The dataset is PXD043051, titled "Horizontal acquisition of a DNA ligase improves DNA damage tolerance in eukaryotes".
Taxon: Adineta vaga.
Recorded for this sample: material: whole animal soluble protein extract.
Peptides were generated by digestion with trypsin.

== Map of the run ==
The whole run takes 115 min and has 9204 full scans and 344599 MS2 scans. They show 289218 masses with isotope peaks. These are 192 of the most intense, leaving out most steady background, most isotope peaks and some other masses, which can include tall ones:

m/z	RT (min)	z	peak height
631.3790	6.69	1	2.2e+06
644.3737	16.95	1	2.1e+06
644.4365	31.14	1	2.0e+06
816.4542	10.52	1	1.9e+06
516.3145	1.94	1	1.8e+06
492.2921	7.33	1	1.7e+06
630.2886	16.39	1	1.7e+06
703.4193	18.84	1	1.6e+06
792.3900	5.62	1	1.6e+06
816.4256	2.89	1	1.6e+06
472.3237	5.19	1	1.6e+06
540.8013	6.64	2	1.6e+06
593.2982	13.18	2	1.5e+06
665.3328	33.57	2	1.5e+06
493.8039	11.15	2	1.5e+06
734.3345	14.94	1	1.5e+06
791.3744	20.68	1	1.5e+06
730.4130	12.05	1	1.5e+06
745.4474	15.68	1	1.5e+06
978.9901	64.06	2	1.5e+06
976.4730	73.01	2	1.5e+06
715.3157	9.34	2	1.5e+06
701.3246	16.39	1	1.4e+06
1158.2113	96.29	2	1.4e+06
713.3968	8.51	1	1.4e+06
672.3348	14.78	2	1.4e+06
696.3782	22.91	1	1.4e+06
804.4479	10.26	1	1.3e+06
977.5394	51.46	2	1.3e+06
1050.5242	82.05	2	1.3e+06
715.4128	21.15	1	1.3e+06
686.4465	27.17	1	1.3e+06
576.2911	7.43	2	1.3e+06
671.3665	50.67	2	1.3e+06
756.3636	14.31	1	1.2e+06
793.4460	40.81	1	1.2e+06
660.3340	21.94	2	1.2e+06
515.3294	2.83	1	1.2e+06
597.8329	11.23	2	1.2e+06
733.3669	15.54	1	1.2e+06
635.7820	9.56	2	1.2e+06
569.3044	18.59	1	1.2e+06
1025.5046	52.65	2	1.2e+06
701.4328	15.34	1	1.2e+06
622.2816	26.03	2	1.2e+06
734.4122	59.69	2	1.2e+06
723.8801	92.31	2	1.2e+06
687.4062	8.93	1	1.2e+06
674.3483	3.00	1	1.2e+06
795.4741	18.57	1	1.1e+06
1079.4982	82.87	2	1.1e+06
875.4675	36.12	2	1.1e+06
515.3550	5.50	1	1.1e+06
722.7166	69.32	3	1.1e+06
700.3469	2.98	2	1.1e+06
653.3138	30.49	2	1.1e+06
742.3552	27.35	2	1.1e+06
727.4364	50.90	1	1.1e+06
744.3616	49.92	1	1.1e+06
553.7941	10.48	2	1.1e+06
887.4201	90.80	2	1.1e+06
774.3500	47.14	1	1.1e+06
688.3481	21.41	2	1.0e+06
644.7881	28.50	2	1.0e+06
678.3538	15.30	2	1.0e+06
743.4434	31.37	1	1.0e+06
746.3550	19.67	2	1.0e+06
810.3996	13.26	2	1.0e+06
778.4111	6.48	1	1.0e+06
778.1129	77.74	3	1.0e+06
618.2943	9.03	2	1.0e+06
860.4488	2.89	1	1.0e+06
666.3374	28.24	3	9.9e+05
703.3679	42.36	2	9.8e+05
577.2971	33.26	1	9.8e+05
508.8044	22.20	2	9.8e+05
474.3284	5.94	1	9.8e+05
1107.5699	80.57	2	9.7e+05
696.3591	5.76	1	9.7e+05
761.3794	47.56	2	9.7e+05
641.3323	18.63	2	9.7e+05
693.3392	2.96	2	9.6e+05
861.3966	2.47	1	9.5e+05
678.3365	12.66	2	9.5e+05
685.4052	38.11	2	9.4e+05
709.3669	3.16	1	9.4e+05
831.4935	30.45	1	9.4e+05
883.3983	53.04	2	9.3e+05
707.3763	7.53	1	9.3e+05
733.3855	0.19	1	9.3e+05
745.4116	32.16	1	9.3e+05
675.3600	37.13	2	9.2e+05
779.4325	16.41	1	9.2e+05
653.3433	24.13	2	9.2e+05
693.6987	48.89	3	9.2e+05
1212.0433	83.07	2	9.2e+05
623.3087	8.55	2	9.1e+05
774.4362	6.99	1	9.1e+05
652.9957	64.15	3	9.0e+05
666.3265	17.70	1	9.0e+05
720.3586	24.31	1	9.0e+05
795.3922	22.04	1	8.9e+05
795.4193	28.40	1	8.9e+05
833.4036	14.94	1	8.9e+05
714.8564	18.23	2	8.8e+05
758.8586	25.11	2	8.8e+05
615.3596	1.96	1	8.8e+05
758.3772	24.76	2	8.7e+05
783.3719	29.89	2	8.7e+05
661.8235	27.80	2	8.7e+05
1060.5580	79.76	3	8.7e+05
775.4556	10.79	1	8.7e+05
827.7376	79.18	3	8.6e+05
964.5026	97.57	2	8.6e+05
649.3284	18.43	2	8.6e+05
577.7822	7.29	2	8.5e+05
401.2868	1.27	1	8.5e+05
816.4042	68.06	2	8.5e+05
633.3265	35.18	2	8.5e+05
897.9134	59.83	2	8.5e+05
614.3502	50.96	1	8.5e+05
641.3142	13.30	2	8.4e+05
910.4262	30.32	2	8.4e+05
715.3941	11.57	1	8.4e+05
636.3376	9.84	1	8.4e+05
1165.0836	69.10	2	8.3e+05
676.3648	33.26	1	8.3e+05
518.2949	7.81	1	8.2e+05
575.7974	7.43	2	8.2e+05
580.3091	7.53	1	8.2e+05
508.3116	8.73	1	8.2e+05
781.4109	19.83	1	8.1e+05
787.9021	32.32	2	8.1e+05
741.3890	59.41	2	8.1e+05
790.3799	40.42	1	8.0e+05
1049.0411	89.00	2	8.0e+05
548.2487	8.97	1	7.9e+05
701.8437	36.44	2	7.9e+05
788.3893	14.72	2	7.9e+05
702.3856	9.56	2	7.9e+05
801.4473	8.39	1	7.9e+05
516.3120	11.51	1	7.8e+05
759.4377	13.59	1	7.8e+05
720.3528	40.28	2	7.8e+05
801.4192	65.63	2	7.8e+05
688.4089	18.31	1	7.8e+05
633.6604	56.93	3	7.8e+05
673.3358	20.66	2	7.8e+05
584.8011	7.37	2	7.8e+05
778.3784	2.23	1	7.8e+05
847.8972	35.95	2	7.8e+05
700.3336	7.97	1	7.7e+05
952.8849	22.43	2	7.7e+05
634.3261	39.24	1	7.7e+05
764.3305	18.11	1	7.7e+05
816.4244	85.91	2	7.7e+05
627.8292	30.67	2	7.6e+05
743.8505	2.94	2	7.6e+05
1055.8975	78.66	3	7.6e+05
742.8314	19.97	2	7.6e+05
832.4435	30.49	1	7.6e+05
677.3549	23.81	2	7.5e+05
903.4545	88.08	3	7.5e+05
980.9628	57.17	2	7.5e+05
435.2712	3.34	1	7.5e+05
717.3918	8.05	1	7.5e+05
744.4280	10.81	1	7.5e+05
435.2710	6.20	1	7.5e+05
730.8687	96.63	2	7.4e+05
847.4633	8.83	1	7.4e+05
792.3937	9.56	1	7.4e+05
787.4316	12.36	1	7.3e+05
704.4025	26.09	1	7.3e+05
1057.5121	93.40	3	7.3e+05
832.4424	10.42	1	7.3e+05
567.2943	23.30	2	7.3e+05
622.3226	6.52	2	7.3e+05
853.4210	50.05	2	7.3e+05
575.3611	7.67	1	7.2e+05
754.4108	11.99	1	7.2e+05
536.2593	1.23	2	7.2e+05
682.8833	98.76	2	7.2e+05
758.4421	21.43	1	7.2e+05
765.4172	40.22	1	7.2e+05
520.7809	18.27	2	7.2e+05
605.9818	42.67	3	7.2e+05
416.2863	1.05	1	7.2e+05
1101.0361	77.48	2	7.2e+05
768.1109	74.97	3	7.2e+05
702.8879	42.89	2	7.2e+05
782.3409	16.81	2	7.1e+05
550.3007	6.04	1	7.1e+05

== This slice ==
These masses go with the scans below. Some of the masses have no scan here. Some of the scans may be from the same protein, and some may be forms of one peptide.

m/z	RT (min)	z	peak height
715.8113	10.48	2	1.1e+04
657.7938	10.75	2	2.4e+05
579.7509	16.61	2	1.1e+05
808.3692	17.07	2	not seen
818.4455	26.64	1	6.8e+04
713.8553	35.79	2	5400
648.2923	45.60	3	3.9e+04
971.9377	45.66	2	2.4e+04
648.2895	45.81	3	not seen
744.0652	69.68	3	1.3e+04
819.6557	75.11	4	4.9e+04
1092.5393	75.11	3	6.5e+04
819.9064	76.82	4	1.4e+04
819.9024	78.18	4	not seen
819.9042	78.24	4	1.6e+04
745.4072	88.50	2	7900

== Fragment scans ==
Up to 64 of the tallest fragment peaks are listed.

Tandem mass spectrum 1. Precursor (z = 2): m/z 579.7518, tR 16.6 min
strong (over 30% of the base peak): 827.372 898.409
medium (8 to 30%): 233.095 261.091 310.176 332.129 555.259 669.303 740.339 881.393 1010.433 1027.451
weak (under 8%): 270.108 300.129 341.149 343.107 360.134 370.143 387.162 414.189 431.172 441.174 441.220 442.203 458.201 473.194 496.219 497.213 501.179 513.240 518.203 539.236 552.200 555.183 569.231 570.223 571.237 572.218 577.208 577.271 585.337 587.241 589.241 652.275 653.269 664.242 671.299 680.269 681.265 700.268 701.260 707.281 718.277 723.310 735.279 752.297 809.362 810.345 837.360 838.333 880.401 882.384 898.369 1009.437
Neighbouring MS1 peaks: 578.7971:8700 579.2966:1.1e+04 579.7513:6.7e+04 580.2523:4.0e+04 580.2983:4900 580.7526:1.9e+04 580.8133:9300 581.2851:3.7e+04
Possible peptides:
1. MEASANNMYK (0.99)
Source protein: Pyruvate dehydrogenase E1 component subunit alpha (IZO911_LOCUS34136, A0A819K1J5, Adineta steineri)
Peak annotations:
  310.176 y2 +YK
  441.220 y3 +M
  555.259 y4 +N
  669.303 y5 +N
  740.339 y6 +A
  827.372 y7 +S
  414.189 y7^2
  898.409 y8 +A
  1027.451 y9 +E
  261.091 b2 +ME
  332.129 b3 +A
  718.277 b7
  652.275 y5-17
  723.310 y6-17
  809.362 y7-18
  810.345 y7-17
  880.401 y8-18
  1009.437 y9-18
  1010.433 y9-17
  700.268 b7-18
  701.260 b7-17
  233.095 a2
  571.237 prec-17^2
  300.129 internal-ANN
  360.134 internal-NNM
  387.162 internal-SANN
  431.172 internal-ANNM

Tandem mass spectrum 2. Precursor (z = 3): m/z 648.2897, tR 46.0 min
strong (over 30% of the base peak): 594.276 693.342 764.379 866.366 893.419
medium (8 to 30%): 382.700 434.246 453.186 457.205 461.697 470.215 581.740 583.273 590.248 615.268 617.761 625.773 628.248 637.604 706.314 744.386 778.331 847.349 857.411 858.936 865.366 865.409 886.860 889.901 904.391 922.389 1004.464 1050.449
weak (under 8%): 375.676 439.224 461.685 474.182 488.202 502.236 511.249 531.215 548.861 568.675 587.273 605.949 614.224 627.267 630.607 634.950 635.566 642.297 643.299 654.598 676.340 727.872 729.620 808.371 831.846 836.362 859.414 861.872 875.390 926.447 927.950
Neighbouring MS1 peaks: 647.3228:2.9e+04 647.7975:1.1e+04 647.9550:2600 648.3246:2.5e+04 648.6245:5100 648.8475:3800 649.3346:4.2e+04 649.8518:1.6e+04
Possible peptides:
1. GFC[+57.0215]HLYSGQEAVC[+57.0215]VGMK (0.99)
Source protein: Pyruvate dehydrogenase E1 component subunit alpha (IZO911_LOCUS34136, A0A819K1J5, Adineta steineri)
Peak annotations:
  434.246 y4
  594.276 y5 +C[+57.0215]
  693.342 y6 +V
  764.379 y7 +A
  382.700 y7^2
  893.419 y8 +E
  511.249 y9^2 +Q
  583.273 y11^2 +SG
  615.268 b5
  778.331 b6 +Y
  865.366 b7 +S
  922.389 b8 +G
  461.697 b8^2
  1050.449 b9 +Q
  590.248 b10^2 +E
  625.773 b11^2 +A
  1004.464 y9-17
  502.236 y9-18^2
  847.349 b7-18
  904.391 b8-18
  581.740 b10-17^2
  587.273 a5
  642.297 prec-18^3

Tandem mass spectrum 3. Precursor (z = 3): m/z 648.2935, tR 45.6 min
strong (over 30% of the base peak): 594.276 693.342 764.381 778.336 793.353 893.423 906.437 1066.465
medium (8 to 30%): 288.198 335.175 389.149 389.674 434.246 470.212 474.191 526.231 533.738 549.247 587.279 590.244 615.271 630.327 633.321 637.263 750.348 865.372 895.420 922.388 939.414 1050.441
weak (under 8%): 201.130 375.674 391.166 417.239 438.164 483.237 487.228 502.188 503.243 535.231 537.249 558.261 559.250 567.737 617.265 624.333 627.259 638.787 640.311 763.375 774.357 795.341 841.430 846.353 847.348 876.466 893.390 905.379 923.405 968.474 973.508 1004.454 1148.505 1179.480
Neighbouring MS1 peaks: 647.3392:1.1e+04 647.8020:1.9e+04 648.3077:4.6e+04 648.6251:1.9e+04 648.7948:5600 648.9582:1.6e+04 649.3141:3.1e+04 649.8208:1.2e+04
The same precursor as scan 2 and at about the same time. Recurring here: that scan's b8, b9, b10^2, y4, y5, y6, y7 and y8.
Possible peptides:
1. GFC[+57.0215]HLYSGQEAVC[+57.0215]VGMK (0.99)
Source protein: Pyruvate dehydrogenase E1 component subunit alpha (IZO911_LOCUS34136, A0A819K1J5, Adineta steineri)
Peak annotations:
  335.175 y3 +GMK
  434.246 y4 +V
  594.276 y5 +C[+57.0215]
  693.342 y6 +V
  764.381 y7 +A
  893.423 y8 +E
  502.188 b4
  615.271 b5 +L
  778.336 b6 +Y
  389.674 b6^2
  865.372 b7 +S
  922.388 b8 +G
  1050.441 b9 +Q
  1179.480 b10 +E
  590.244 b10^2
  1004.454 y9-17
  1148.505 y11-17
  847.348 b7-18
  474.191 a4
  587.279 a5

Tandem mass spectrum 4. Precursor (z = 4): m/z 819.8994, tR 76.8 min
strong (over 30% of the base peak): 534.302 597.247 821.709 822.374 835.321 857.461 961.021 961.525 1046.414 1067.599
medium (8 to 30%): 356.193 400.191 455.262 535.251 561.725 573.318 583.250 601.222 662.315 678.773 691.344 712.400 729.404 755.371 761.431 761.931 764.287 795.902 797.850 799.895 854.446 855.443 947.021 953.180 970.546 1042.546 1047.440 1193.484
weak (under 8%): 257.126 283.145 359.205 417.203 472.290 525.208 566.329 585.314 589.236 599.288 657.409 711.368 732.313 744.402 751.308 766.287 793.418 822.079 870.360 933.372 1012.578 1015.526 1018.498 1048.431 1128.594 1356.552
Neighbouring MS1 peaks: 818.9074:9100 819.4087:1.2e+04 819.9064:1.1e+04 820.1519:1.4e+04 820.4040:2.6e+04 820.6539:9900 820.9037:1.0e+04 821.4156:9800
Possible peptides:
1. GGSMHMYAPNFYGGN[+0.9840]GIVGAQVPLGAGVAFAHK (0.75)
2. GGSMHMYAPNFYGGNGIVGAQ[+0.9840]VPLGAGVAFAHK (0.15)
The peaks do not settle the modification site.
Source protein: Pyruvate dehydrogenase E1 component subunit alpha (IZO911_LOCUS34136, A0A819K1J5, Adineta steineri)
Peak annotations under the best match:
  573.318 y5
  729.404 y7 +GV
  857.461 y9 +GA
  970.546 y10 +L
  1067.599 y11 +P
  534.302 y11^2
  761.431 y16^2
  961.021 y21^2
  1042.546 y22^2 +Y
  601.222 b6
  764.287 b7 +Y
  835.321 b8 +A
  1046.414 b10 +PN
  1193.484 b11 +F
  597.247 b11^2
  1356.552 b12 +Y
  678.773 b12^2
  1047.440 b21-17^2
  257.126 internal-GAQ
  356.193 internal-VGAQ
  761.931 y16^2+i
  961.525 y21^2+i

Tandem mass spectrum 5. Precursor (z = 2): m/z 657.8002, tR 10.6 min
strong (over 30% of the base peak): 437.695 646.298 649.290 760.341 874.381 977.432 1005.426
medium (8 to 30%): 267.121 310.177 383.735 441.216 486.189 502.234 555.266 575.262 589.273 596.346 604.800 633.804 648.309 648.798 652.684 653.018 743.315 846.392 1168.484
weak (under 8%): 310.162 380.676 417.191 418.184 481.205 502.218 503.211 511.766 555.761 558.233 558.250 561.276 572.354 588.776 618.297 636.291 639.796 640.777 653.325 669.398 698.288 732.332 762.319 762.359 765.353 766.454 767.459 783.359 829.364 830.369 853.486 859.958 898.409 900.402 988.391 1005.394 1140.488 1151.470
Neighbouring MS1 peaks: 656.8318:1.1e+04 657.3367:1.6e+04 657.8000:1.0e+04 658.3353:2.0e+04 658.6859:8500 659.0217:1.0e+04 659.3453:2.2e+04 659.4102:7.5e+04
Compared with scan 1, this peptide measures about 156.10 Da heavier. Shared peaks include that scan's y2, y3, y4 and y8. Shifted by that mass: scan 1's b2 to 417.191 (b3 here), b7 to 874.381 (b8 here).
Possible peptides:
1. RMEASANNMYK (0.99)
Source protein: Pyruvate dehydrogenase E1 component subunit alpha (IZO911_LOCUS34136, A0A819K1J5, Adineta steineri)
Peak annotations:
  310.177 y2 +YK
  441.216 y3 +M
  555.266 y4 +N
  898.409 y8
  417.191 b3 +RME
  575.262 b5 +AS
  646.298 b6 +A
  760.341 b7 +N
  380.676 b7^2
  874.381 b8 +N
  437.695 b8^2
  1005.426 b9 +M
  503.211 b9^2
  1168.484 b10 +Y
  1140.488 y10-18
  558.233 b5-17
  743.315 b7-17
  988.391 b9-17
  1151.470 b10-17
  846.392 a8
  977.432 a9
  648.798 prec-18^2
  649.290 prec-17^2

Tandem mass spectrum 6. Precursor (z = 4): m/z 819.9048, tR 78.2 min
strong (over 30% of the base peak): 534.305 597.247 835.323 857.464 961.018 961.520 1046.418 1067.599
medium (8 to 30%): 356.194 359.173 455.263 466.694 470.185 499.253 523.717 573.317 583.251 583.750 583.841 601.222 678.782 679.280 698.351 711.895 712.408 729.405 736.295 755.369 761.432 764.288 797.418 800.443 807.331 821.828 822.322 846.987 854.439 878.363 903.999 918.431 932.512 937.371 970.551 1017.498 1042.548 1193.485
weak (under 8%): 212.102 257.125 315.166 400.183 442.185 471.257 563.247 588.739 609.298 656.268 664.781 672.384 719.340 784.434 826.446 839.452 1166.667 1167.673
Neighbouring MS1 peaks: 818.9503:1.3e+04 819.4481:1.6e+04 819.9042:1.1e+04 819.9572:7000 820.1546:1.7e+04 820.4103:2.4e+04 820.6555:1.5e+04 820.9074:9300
Possible peptides:
1. GGSMHMYAPNFYGGN[+0.9840]GIVGAQVPLGAGVAFAHK (0.90)
Source protein: Pyruvate dehydrogenase E1 component subunit alpha (IZO911_LOCUS34136, A0A819K1J5, Adineta steineri)
Peak annotations:
  573.317 y5
  672.384 y6 +V
  729.405 y7 +G
  800.443 y8 +A
  857.464 y9 +G
  970.551 y10 +L
  1067.599 y11 +P
  534.305 y11^2
  1166.667 y12 +V
  583.841 y12^2
  711.895 y15^2 +GAQ
  761.432 y16^2 +V
  903.999 y19^2 +N[+0.9840]GI
  932.512 y20^2 +G
  961.018 y21^2 +G
  1042.548 y22^2 +Y
  470.185 b5
  601.222 b6 +M
  764.288 b7 +Y
  835.323 b8 +A
  466.694 b9^2 +P
  1046.418 b10 +N
  523.717 b10^2
  1193.485 b11 +F
  597.247 b11^2
  678.782 b12^2 +Y
  821.828 b16^2
  878.363 b17^2 +I
  588.739 b11-17^2
  442.185 a5
  736.295 a7
  807.331 a8
  212.102 internal-PN
  257.125 internal-GAQ
  356.194 internal-VGAQ
  359.173 internal-PNF
  679.280 b12^2+i
  822.322 b16^2+i
  961.520 y21^2+i
  1167.673 y12+i

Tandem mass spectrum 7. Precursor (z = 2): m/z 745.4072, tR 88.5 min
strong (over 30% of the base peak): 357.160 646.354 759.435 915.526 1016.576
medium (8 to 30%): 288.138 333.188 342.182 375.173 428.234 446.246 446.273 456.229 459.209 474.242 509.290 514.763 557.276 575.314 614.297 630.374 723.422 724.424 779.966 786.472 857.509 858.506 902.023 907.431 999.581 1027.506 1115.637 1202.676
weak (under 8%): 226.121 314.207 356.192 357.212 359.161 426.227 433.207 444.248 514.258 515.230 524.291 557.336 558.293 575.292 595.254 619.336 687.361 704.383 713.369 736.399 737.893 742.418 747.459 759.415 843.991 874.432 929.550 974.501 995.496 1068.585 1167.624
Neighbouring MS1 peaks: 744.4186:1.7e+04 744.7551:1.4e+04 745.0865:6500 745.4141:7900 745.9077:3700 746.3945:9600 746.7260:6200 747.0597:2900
Possible peptides:
1. MGVSVTGVLAELTGR (0.99)
Source protein: Pyruvate dehydrogenase E1 component subunit alpha (IZO911_LOCUS34136, A0A819K1J5, Adineta steineri)
Peak annotations:
  333.188 y3 +TGR
  446.273 y4 +L
  575.314 y5 +E
  646.354 y6 +A
  759.435 y7 +L
  858.506 y8 +V
  915.526 y9 +G
  1016.576 y10 +T
  1115.637 y11 +V
  1202.676 y12 +S
  288.138 b3 +MGV
  375.173 b4 +S
  474.242 b5 +V
  575.292 b6 +T
  558.293 y5-17
  742.418 y7-17
  357.160 b4-18
  456.229 b5-18
  557.276 b6-18
  614.297 b7-18
  713.369 b8-18
  446.246 a5
  736.399 prec-18^2
  357.212 internal-VTGV

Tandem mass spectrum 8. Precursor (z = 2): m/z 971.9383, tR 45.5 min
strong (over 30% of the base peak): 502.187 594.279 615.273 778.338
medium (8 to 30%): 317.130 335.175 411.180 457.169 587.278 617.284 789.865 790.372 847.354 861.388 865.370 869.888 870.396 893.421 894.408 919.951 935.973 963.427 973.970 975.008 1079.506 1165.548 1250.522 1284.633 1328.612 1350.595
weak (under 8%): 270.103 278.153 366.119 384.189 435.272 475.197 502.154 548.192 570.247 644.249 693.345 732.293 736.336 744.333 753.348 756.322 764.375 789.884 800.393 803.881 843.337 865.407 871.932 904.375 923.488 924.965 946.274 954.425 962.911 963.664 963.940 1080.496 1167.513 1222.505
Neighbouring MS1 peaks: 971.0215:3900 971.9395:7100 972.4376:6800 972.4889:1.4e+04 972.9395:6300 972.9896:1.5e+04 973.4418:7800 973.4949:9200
The same neutral mass as scan 3, at another charge and at about the same time. Recurring here: that scan's b5, b6, b7, y3, y5, y6, y7 and y8.
Possible peptides:
1. GFC[+57.0215]HLYSGQEAVC[+57.0215]VGMK (0.99)
Source protein: Pyruvate dehydrogenase E1 component subunit alpha (IZO911_LOCUS34136, A0A819K1J5, Adineta steineri)
Peak annotations:
  278.153 y2 +MK
  335.175 y3 +G
  594.279 y5 +C[+57.0215]V
  693.345 y6 +V
  764.375 y7 +A
  893.421 y8 +E
  1165.548 y11 +SGQ
  1328.612 y12 +Y
  789.865 y14^2 +HL
  869.888 y15^2 +C[+57.0215]
  502.187 b4
  615.273 b5 +L
  778.338 b6 +Y
  865.370 b7 +S
  1250.522 b11
  861.388 y15-17^2
  847.354 b7-18
  904.375 b8-18
  587.278 a5
  962.911 prec-18^2
  963.427 prec-17^2
  317.130 internal-C[+57.0215]VG
  411.180 internal-C[+57.0215]HL
  790.372 y14^2+i
  870.396 y15^2+i

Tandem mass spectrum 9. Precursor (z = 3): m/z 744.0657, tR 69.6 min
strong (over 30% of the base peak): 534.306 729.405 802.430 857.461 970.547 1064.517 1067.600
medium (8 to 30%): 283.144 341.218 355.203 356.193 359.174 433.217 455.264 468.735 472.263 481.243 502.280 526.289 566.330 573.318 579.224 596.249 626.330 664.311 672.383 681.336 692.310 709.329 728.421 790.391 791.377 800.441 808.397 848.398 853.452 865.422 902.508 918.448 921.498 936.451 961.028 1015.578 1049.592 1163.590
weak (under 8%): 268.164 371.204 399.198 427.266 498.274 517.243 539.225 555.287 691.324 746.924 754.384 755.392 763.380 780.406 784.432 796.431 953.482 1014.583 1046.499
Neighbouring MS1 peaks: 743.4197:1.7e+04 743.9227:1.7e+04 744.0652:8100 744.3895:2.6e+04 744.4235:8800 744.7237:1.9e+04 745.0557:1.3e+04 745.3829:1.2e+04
Relative to scan 6, the neutral mass is about 1046.41 Da lighter. The peaks in common include scan 6's y5, y6, y7, y8, y9, y10, y11 and y11^2.
Possible peptides:
1. FYGGNGIVGAQVPLGAGVAFAHK (0.99)
Source protein: Pyruvate dehydrogenase E1 component subunit alpha (IZO911_LOCUS34136, A0A819K1J5, Adineta steineri)
Peak annotations:
  355.203 y3 +AHK
  502.280 y4 +F
  573.318 y5 +A
  672.383 y6 +V
  729.405 y7 +G
  800.441 y8 +A
  857.461 y9 +G
  970.547 y10 +L
  1067.600 y11 +P
  534.306 y11^2
  539.225 b5
  596.249 b6 +G
  709.329 b7 +I
  808.397 b8 +V
  865.422 b9 +G
  936.451 b10 +A
  1064.517 b11 +Q
  1163.590 b12 +V
  579.224 b6-17
  691.324 b7-18
  692.310 b7-17
  790.391 b8-18
  791.377 b8-17
  848.398 b9-17
  918.448 b10-18
  1046.499 b11-18
  283.144 a2
  681.336 a7
  780.406 a8
  268.164 internal-PLG
  341.218 internal-IVGA
  356.193 internal-VGAQ

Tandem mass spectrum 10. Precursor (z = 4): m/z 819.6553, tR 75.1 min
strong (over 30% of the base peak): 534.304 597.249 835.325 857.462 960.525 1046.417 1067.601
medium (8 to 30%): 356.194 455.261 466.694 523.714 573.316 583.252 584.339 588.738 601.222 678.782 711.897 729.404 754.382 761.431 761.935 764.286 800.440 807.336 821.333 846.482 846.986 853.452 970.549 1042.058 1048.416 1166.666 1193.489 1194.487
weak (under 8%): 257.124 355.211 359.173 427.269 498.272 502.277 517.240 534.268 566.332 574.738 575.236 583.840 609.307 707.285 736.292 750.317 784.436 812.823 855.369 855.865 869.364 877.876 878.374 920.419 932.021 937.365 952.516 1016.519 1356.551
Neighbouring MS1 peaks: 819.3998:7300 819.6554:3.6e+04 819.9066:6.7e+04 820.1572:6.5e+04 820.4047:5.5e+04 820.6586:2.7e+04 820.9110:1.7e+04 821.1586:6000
Relative to scan 6, the neutral mass is about 1.00 Da lighter. Recurring here: scan 6's y9, y10, y11, y11^2, y12, y12^2, y15^2 and y16^2. Moved by the same mass, divided by the ion's charge: scan 6's b16^2 to 821.333, b17^2 to 877.876, y20^2 to 932.021, y21^2 to 960.525, y22^2 to 1042.058.
Possible peptides:
1. GGSMHMYAPNFYGGNGIVGAQVPLGAGVAFAHK (0.99)
Source protein: Pyruvate dehydrogenase E1 component subunit alpha (IZO911_LOCUS34136, A0A819K1J5, Adineta steineri)
Peak annotations:
  355.211 y3 +AHK
  502.277 y4 +F
  573.316 y5 +A
  729.404 y7 +GV
  800.440 y8 +A
  857.462 y9 +G
  970.549 y10 +L
  1067.601 y11 +P
  534.304 y11^2
  1166.666 y12 +V
  583.840 y12^2
  711.897 y15^2 +GAQ
  761.431 y16^2 +V
  846.482 y18^2 +GI
  932.021 y20^2 +GN
  960.525 y21^2 +G
  1042.058 y22^2 +Y
  601.222 b6
  764.286 b7 +Y
  835.325 b8 +A
  466.694 b9^2 +P
  1046.417 b10 +N
  523.714 b10^2
  1193.489 b11 +F
  597.249 b11^2
  1356.551 b12 +Y
  678.782 b12^2
  707.285 b13^2 +G
  821.333 b16^2 +GNG
  877.876 b17^2 +I
  588.738 b11-17^2
  812.823 b16-17^2
  869.364 b17-17^2
  736.292 a7
  257.124 internal-GAQ
  356.194 internal-VGAQ
  359.173 internal-PNF
  584.339 y12^2+i
  761.935 y16^2+i
  846.986 y18^2+i
  878.374 b17^2+i
  1194.487 b11+i

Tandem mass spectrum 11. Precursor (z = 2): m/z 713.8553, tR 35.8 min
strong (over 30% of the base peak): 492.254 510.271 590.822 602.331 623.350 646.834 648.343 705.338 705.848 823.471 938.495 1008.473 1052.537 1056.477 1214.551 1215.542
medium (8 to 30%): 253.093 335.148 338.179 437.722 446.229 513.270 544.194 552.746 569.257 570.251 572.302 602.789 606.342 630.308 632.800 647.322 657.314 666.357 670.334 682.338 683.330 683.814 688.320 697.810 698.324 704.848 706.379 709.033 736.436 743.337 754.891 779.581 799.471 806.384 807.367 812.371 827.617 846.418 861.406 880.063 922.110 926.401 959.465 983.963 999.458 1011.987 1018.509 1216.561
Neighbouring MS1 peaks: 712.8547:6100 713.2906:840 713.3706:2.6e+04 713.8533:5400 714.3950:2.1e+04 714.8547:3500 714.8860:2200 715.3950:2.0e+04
Possible peptides:
1. MDKNDSLITAYR (0.99)
Source protein: Pyruvate dehydrogenase E1 component subunit alpha (IZO911_LOCUS34136, A0A819K1J5, Adineta steineri)
Peak annotations:
  338.179 y2 +YR
  510.271 y4 +TA
  623.350 y5 +I
  736.436 y6 +L
  823.471 y7 +S
  938.495 y8 +D
  1052.537 y9 +N
  590.822 y10^2 +K
  648.343 y11^2 +D
  492.254 y4-18
  704.848 prec-18^2
  705.338 prec-17^2

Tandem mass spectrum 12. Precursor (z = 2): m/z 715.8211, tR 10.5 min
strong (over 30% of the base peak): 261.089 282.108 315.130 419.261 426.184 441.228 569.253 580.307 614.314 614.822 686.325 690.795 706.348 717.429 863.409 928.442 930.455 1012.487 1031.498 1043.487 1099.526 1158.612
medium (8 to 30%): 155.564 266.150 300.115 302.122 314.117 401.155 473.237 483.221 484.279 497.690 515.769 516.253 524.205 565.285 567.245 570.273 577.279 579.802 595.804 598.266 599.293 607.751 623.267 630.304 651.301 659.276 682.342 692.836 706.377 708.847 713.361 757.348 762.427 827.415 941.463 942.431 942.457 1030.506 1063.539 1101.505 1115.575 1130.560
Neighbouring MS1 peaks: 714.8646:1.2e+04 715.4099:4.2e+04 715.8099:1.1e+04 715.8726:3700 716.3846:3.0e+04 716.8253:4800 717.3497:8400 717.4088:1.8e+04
Relative to scan 1, the neutral mass is about 272.14 Da heavier. The peaks in common include scan 1's b2. Shifted by that mass: that scan's y3 to 713.361 (y5 here), y4 to 827.415 (y6 here), y5 to 941.463 (y7 here), y6 to 1012.487 (y8 here), y7 to 1099.526 (y9 here).
Possible peptides:
1. MEASANNMYK[+57.0215]SK (0.65)
2. MEASANNMYKSK[+57.0215] (0.05)
The peaks do not settle the modification site.
Source protein: Pyruvate dehydrogenase E1 component subunit alpha (IZO911_LOCUS34136, A0A819K1J5, Adineta steineri), if the peptide is right
Peak annotations under the best match:
  419.261 y3 +K[+57.0215]SK
  713.361 y5 +MY
  827.415 y6 +N
  941.463 y7 +N
  1012.487 y8 +A
  1099.526 y9 +S
  261.089 b2 +ME
  577.279 y10-17^2
  314.117 b3-18
  401.155 b4-18

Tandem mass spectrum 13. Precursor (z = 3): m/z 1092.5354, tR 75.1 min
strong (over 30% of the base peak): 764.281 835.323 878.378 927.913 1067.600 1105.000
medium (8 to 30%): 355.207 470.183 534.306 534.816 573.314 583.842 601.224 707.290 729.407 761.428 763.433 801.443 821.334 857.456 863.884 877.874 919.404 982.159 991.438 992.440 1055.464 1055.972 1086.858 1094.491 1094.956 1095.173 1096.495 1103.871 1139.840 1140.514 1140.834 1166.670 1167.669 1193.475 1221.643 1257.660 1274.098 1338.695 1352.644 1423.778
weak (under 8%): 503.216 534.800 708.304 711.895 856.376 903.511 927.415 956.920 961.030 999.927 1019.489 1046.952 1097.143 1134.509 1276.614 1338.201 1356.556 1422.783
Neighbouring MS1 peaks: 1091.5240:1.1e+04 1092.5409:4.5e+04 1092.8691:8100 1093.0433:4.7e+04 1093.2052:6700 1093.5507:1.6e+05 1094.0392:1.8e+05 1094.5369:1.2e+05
The same neutral mass as scan 10, in a different charge state and at about the same time. Shared peaks include that scan's y7, y9, y11, y11^2, y12, y12^2, y15^2 and y16^2.
Possible peptides:
1. GGSMHMYAPNFYGGNGIVGAQVPLGAGVAFAHK (0.99)
Source protein: Pyruvate dehydrogenase E1 component subunit alpha (IZO911_LOCUS34136, A0A819K1J5, Adineta steineri)
Peak annotations:
  355.207 y3 +AHK
  573.314 y5 +AF
  729.407 y7 +GV
  857.456 y9 +GA
  1067.600 y11 +PL
  534.306 y11^2
  1166.670 y12 +V
  583.842 y12^2
  1422.783 y15 +GAQ
  711.895 y15^2
  761.428 y16^2 +V
  903.511 y19^2 +NGI
  1338.201 y27^2
  470.183 b5
  601.224 b6 +M
  764.281 b7 +Y
  835.323 b8 +A
  1193.475 b11 +PNF
  1356.556 b12 +Y
  707.290 b13^2 +G
  821.334 b16^2 +GNG
  877.874 b17^2 +I
  927.415 b18^2 +V
  991.438 b20^2 +GA
  1055.464 b21^2 +Q
  1105.000 b22^2 +V
  1274.098 b26^2
  1046.952 b21-17^2
  1096.495 b22-17^2
  1086.858 prec-17^3
  1055.972 b21^2+i
  1167.669 y12+i
  1338.695 y27^2+i
  1423.778 y15+i

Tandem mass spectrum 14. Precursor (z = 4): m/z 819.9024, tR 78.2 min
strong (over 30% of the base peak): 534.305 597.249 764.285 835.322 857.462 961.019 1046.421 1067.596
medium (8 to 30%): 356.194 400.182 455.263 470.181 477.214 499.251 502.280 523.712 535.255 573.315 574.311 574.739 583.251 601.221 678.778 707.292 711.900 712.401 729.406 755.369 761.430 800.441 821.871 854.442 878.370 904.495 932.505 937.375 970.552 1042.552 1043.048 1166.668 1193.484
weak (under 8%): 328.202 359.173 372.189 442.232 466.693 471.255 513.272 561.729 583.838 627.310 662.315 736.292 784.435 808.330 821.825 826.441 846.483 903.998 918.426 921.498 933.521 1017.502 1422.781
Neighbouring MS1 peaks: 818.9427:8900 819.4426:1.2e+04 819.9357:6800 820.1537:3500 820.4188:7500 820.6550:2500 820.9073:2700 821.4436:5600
Same precursor as scan 6 and at about the same time. The peaks in common include scan 6's y12, y12^2, y15^2, y16^2, y19^2, y20^2, y21^2 and y22^2.
Possible peptides:
1. GGSMHMYAPNFYGGN[+0.9840]GIVGAQVPLGAGVAFAHK (0.95)
Source protein: Pyruvate dehydrogenase E1 component subunit alpha (IZO911_LOCUS34136, A0A819K1J5, Adineta steineri)
Peak annotations:
  502.280 y4
  573.315 y5 +A
  729.406 y7 +GV
  800.441 y8 +A
  857.462 y9 +G
  970.552 y10 +L
  1067.596 y11 +P
  534.305 y11^2
  1166.668 y12 +V
  583.838 y12^2
  1422.781 y15 +GAQ
  711.900 y15^2
  761.430 y16^2 +V
  846.483 y18^2 +GI
  903.998 y19^2 +N[+0.9840]
  932.505 y20^2 +G
  961.019 y21^2 +G
  1042.552 y22^2 +Y
  470.181 b5
  601.221 b6 +M
  764.285 b7 +Y
  835.322 b8 +A
  466.693 b9^2 +P
  1046.421 b10 +N
  523.712 b10^2
  1193.484 b11 +F
  597.249 b11^2
  678.778 b12^2 +Y
  707.292 b13^2 +G
  821.825 b16^2 +GN[+0.9840]G
  878.370 b17^2 +I
  736.292 a7
  356.194 internal-VGAQ
  359.173 internal-PNF
  712.401 y15^2+i
  904.495 y19^2+i
  1043.048 y22^2+i

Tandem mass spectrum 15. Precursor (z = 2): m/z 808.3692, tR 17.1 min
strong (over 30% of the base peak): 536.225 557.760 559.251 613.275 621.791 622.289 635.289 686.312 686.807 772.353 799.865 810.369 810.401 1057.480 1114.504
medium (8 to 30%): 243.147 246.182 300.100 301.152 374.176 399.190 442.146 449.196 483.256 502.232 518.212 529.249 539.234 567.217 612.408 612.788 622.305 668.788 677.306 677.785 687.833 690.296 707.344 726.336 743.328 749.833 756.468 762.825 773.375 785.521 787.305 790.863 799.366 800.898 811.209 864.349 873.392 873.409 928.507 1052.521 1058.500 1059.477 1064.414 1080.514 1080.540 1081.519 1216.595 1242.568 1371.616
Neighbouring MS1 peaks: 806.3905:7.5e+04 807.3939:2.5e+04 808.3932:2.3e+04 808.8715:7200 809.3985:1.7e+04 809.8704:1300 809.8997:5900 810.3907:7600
Possible peptides:
1. MLEQGPSTHVSC[+57.0215]NR (0.99)
Source protein: Pyruvate dehydrogenase E1 component subunit alpha (IZO911_LOCUS34136, A0A819K1J5, Adineta steineri)
Peak annotations:
  449.196 y3 +C[+57.0215]NR
  536.225 y4 +S
  635.289 y5 +V
  772.353 y6 +H
  873.392 y7 +T
  1057.480 y9 +PS
  529.249 y9^2
  1114.504 y10 +G
  557.760 y10^2
  1242.568 y11 +Q
  621.791 y11^2
  1371.616 y12 +E
  686.312 y12^2
  374.176 b3 +MLE
  502.232 b4 +Q
  559.251 b5 +G
  743.328 b7 +PS
  1080.514 b10 +THV
  518.212 y4-18
  612.788 y11-18^2
  613.275 y11-17^2
  677.306 y12-18^2
  677.785 y12-17^2
  1052.521 a10
  799.366 prec-18^2
  799.865 prec-17^2
  622.289 y11^2+i

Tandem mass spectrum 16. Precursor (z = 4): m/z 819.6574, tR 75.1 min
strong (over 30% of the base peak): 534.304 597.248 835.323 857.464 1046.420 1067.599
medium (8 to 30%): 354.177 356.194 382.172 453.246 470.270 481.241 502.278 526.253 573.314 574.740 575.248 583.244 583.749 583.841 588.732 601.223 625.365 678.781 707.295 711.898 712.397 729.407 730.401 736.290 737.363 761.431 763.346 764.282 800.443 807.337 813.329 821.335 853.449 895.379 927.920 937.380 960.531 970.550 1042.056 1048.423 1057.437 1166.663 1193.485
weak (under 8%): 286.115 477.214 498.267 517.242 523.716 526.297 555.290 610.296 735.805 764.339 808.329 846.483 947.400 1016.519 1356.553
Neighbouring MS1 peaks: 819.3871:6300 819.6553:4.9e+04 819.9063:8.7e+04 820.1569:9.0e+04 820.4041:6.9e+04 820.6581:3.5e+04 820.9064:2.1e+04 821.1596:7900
Same precursor as scan 10 and at about the same time. Shared peaks include scan 10's y11^2, y12, y12^2, y15^2, y16^2, y18^2, y21^2 and y22^2.
Possible peptides:
1. GGSMHMYAPNFYGGNGIVGAQVPLGAGVAFAHK (0.99)
Source protein: Pyruvate dehydrogenase E1 component subunit alpha (IZO911_LOCUS34136, A0A819K1J5, Adineta steineri)
Peak annotations:
  502.278 y4
  573.314 y5 +A
  729.407 y7 +GV
  800.443 y8 +A
  857.464 y9 +G
  970.550 y10 +L
  1067.599 y11 +P
  534.304 y11^2
  1166.663 y12 +V
  583.841 y12^2
  711.898 y15^2 +GAQ
  761.431 y16^2 +V
  846.483 y18^2 +GI
  960.531 y21^2 +GGN
  1042.056 y22^2 +Y
  601.223 b6
  764.282 b7 +Y
  835.323 b8 +A
  1046.420 b10 +PN
  523.716 b10^2
  1193.485 b11 +F
  597.248 b11^2
  1356.553 b12 +Y
  678.781 b12^2
  707.295 b13^2 +G
  735.805 b14^2 +G
  821.335 b16^2 +NG
  588.732 b11-17^2
  947.400 b19-17^2
  736.290 a7
  286.115 internal-GGNG
  356.194 internal-VGAQ

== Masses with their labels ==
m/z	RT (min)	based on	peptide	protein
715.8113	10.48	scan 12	MEASANNMYK[+57.0215]SK (uncertain)	Pyruvate dehydrogenase E1 component subunit alpha (A0A819K1J5), if the peptide is right
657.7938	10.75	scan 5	RMEASANNMYK	Pyruvate dehydrogenase E1 component subunit alpha (A0A819K1J5)
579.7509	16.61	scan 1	MEASANNMYK	Pyruvate dehydrogenase E1 component subunit alpha (A0A819K1J5)
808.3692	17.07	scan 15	MLEQGPSTHVSC[+57.0215]NR	Pyruvate dehydrogenase E1 component subunit alpha (A0A819K1J5)
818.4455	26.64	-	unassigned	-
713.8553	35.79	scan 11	MDKNDSLITAYR	Pyruvate dehydrogenase E1 component subunit alpha (A0A819K1J5)
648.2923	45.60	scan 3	GFC[+57.0215]HLYSGQEAVC[+57.0215]VGMK	Pyruvate dehydrogenase E1 component subunit alpha (A0A819K1J5)
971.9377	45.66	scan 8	GFC[+57.0215]HLYSGQEAVC[+57.0215]VGMK	Pyruvate dehydrogenase E1 component subunit alpha (A0A819K1J5)
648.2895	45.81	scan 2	GFC[+57.0215]HLYSGQEAVC[+57.0215]VGMK	Pyruvate dehydrogenase E1 component subunit alpha (A0A819K1J5)
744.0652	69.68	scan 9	FYGGNGIVGAQVPLGAGVAFAHK	Pyruvate dehydrogenase E1 component subunit alpha (A0A819K1J5)
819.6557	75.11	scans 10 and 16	GGSMHMYAPNFYGGNGIVGAQVPLGAGVAFAHK	Pyruvate dehydrogenase E1 component subunit alpha (A0A819K1J5)
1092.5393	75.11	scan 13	GGSMHMYAPNFYGGNGIVGAQVPLGAGVAFAHK	Pyruvate dehydrogenase E1 component subunit alpha (A0A819K1J5)
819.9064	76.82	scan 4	GGSMHMYAPNFYGGN[+0.9840]GIVGAQVPLGAGVAFAHK (site uncertain)	Pyruvate dehydrogenase E1 component subunit alpha (A0A819K1J5)
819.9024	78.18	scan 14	GGSMHMYAPNFYGGN[+0.9840]GIVGAQVPLGAGVAFAHK	Pyruvate dehydrogenase E1 component subunit alpha (A0A819K1J5)
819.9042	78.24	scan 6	GGSMHMYAPNFYGGN[+0.9840]GIVGAQVPLGAGVAFAHK	Pyruvate dehydrogenase E1 component subunit alpha (A0A819K1J5)
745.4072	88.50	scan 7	MGVSVTGVLAELTGR	Pyruvate dehydrogenase E1 component subunit alpha (A0A819K1J5)

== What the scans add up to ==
- Scans 1, 2, 3, 4, 5, 6, 7, 8, 9, 10, 11, 13, 14, 15 and 16: 8 peptides of Pyruvate dehydrogenase E1 component subunit alpha (IZO911_LOCUS34136, A0A819K1J5, Adineta steineri). These scans cover residues 58-71, 86-96, 102-118, 121-132, 140-154 and 163-195 of its 404 residues. Scan 12 may belong here too.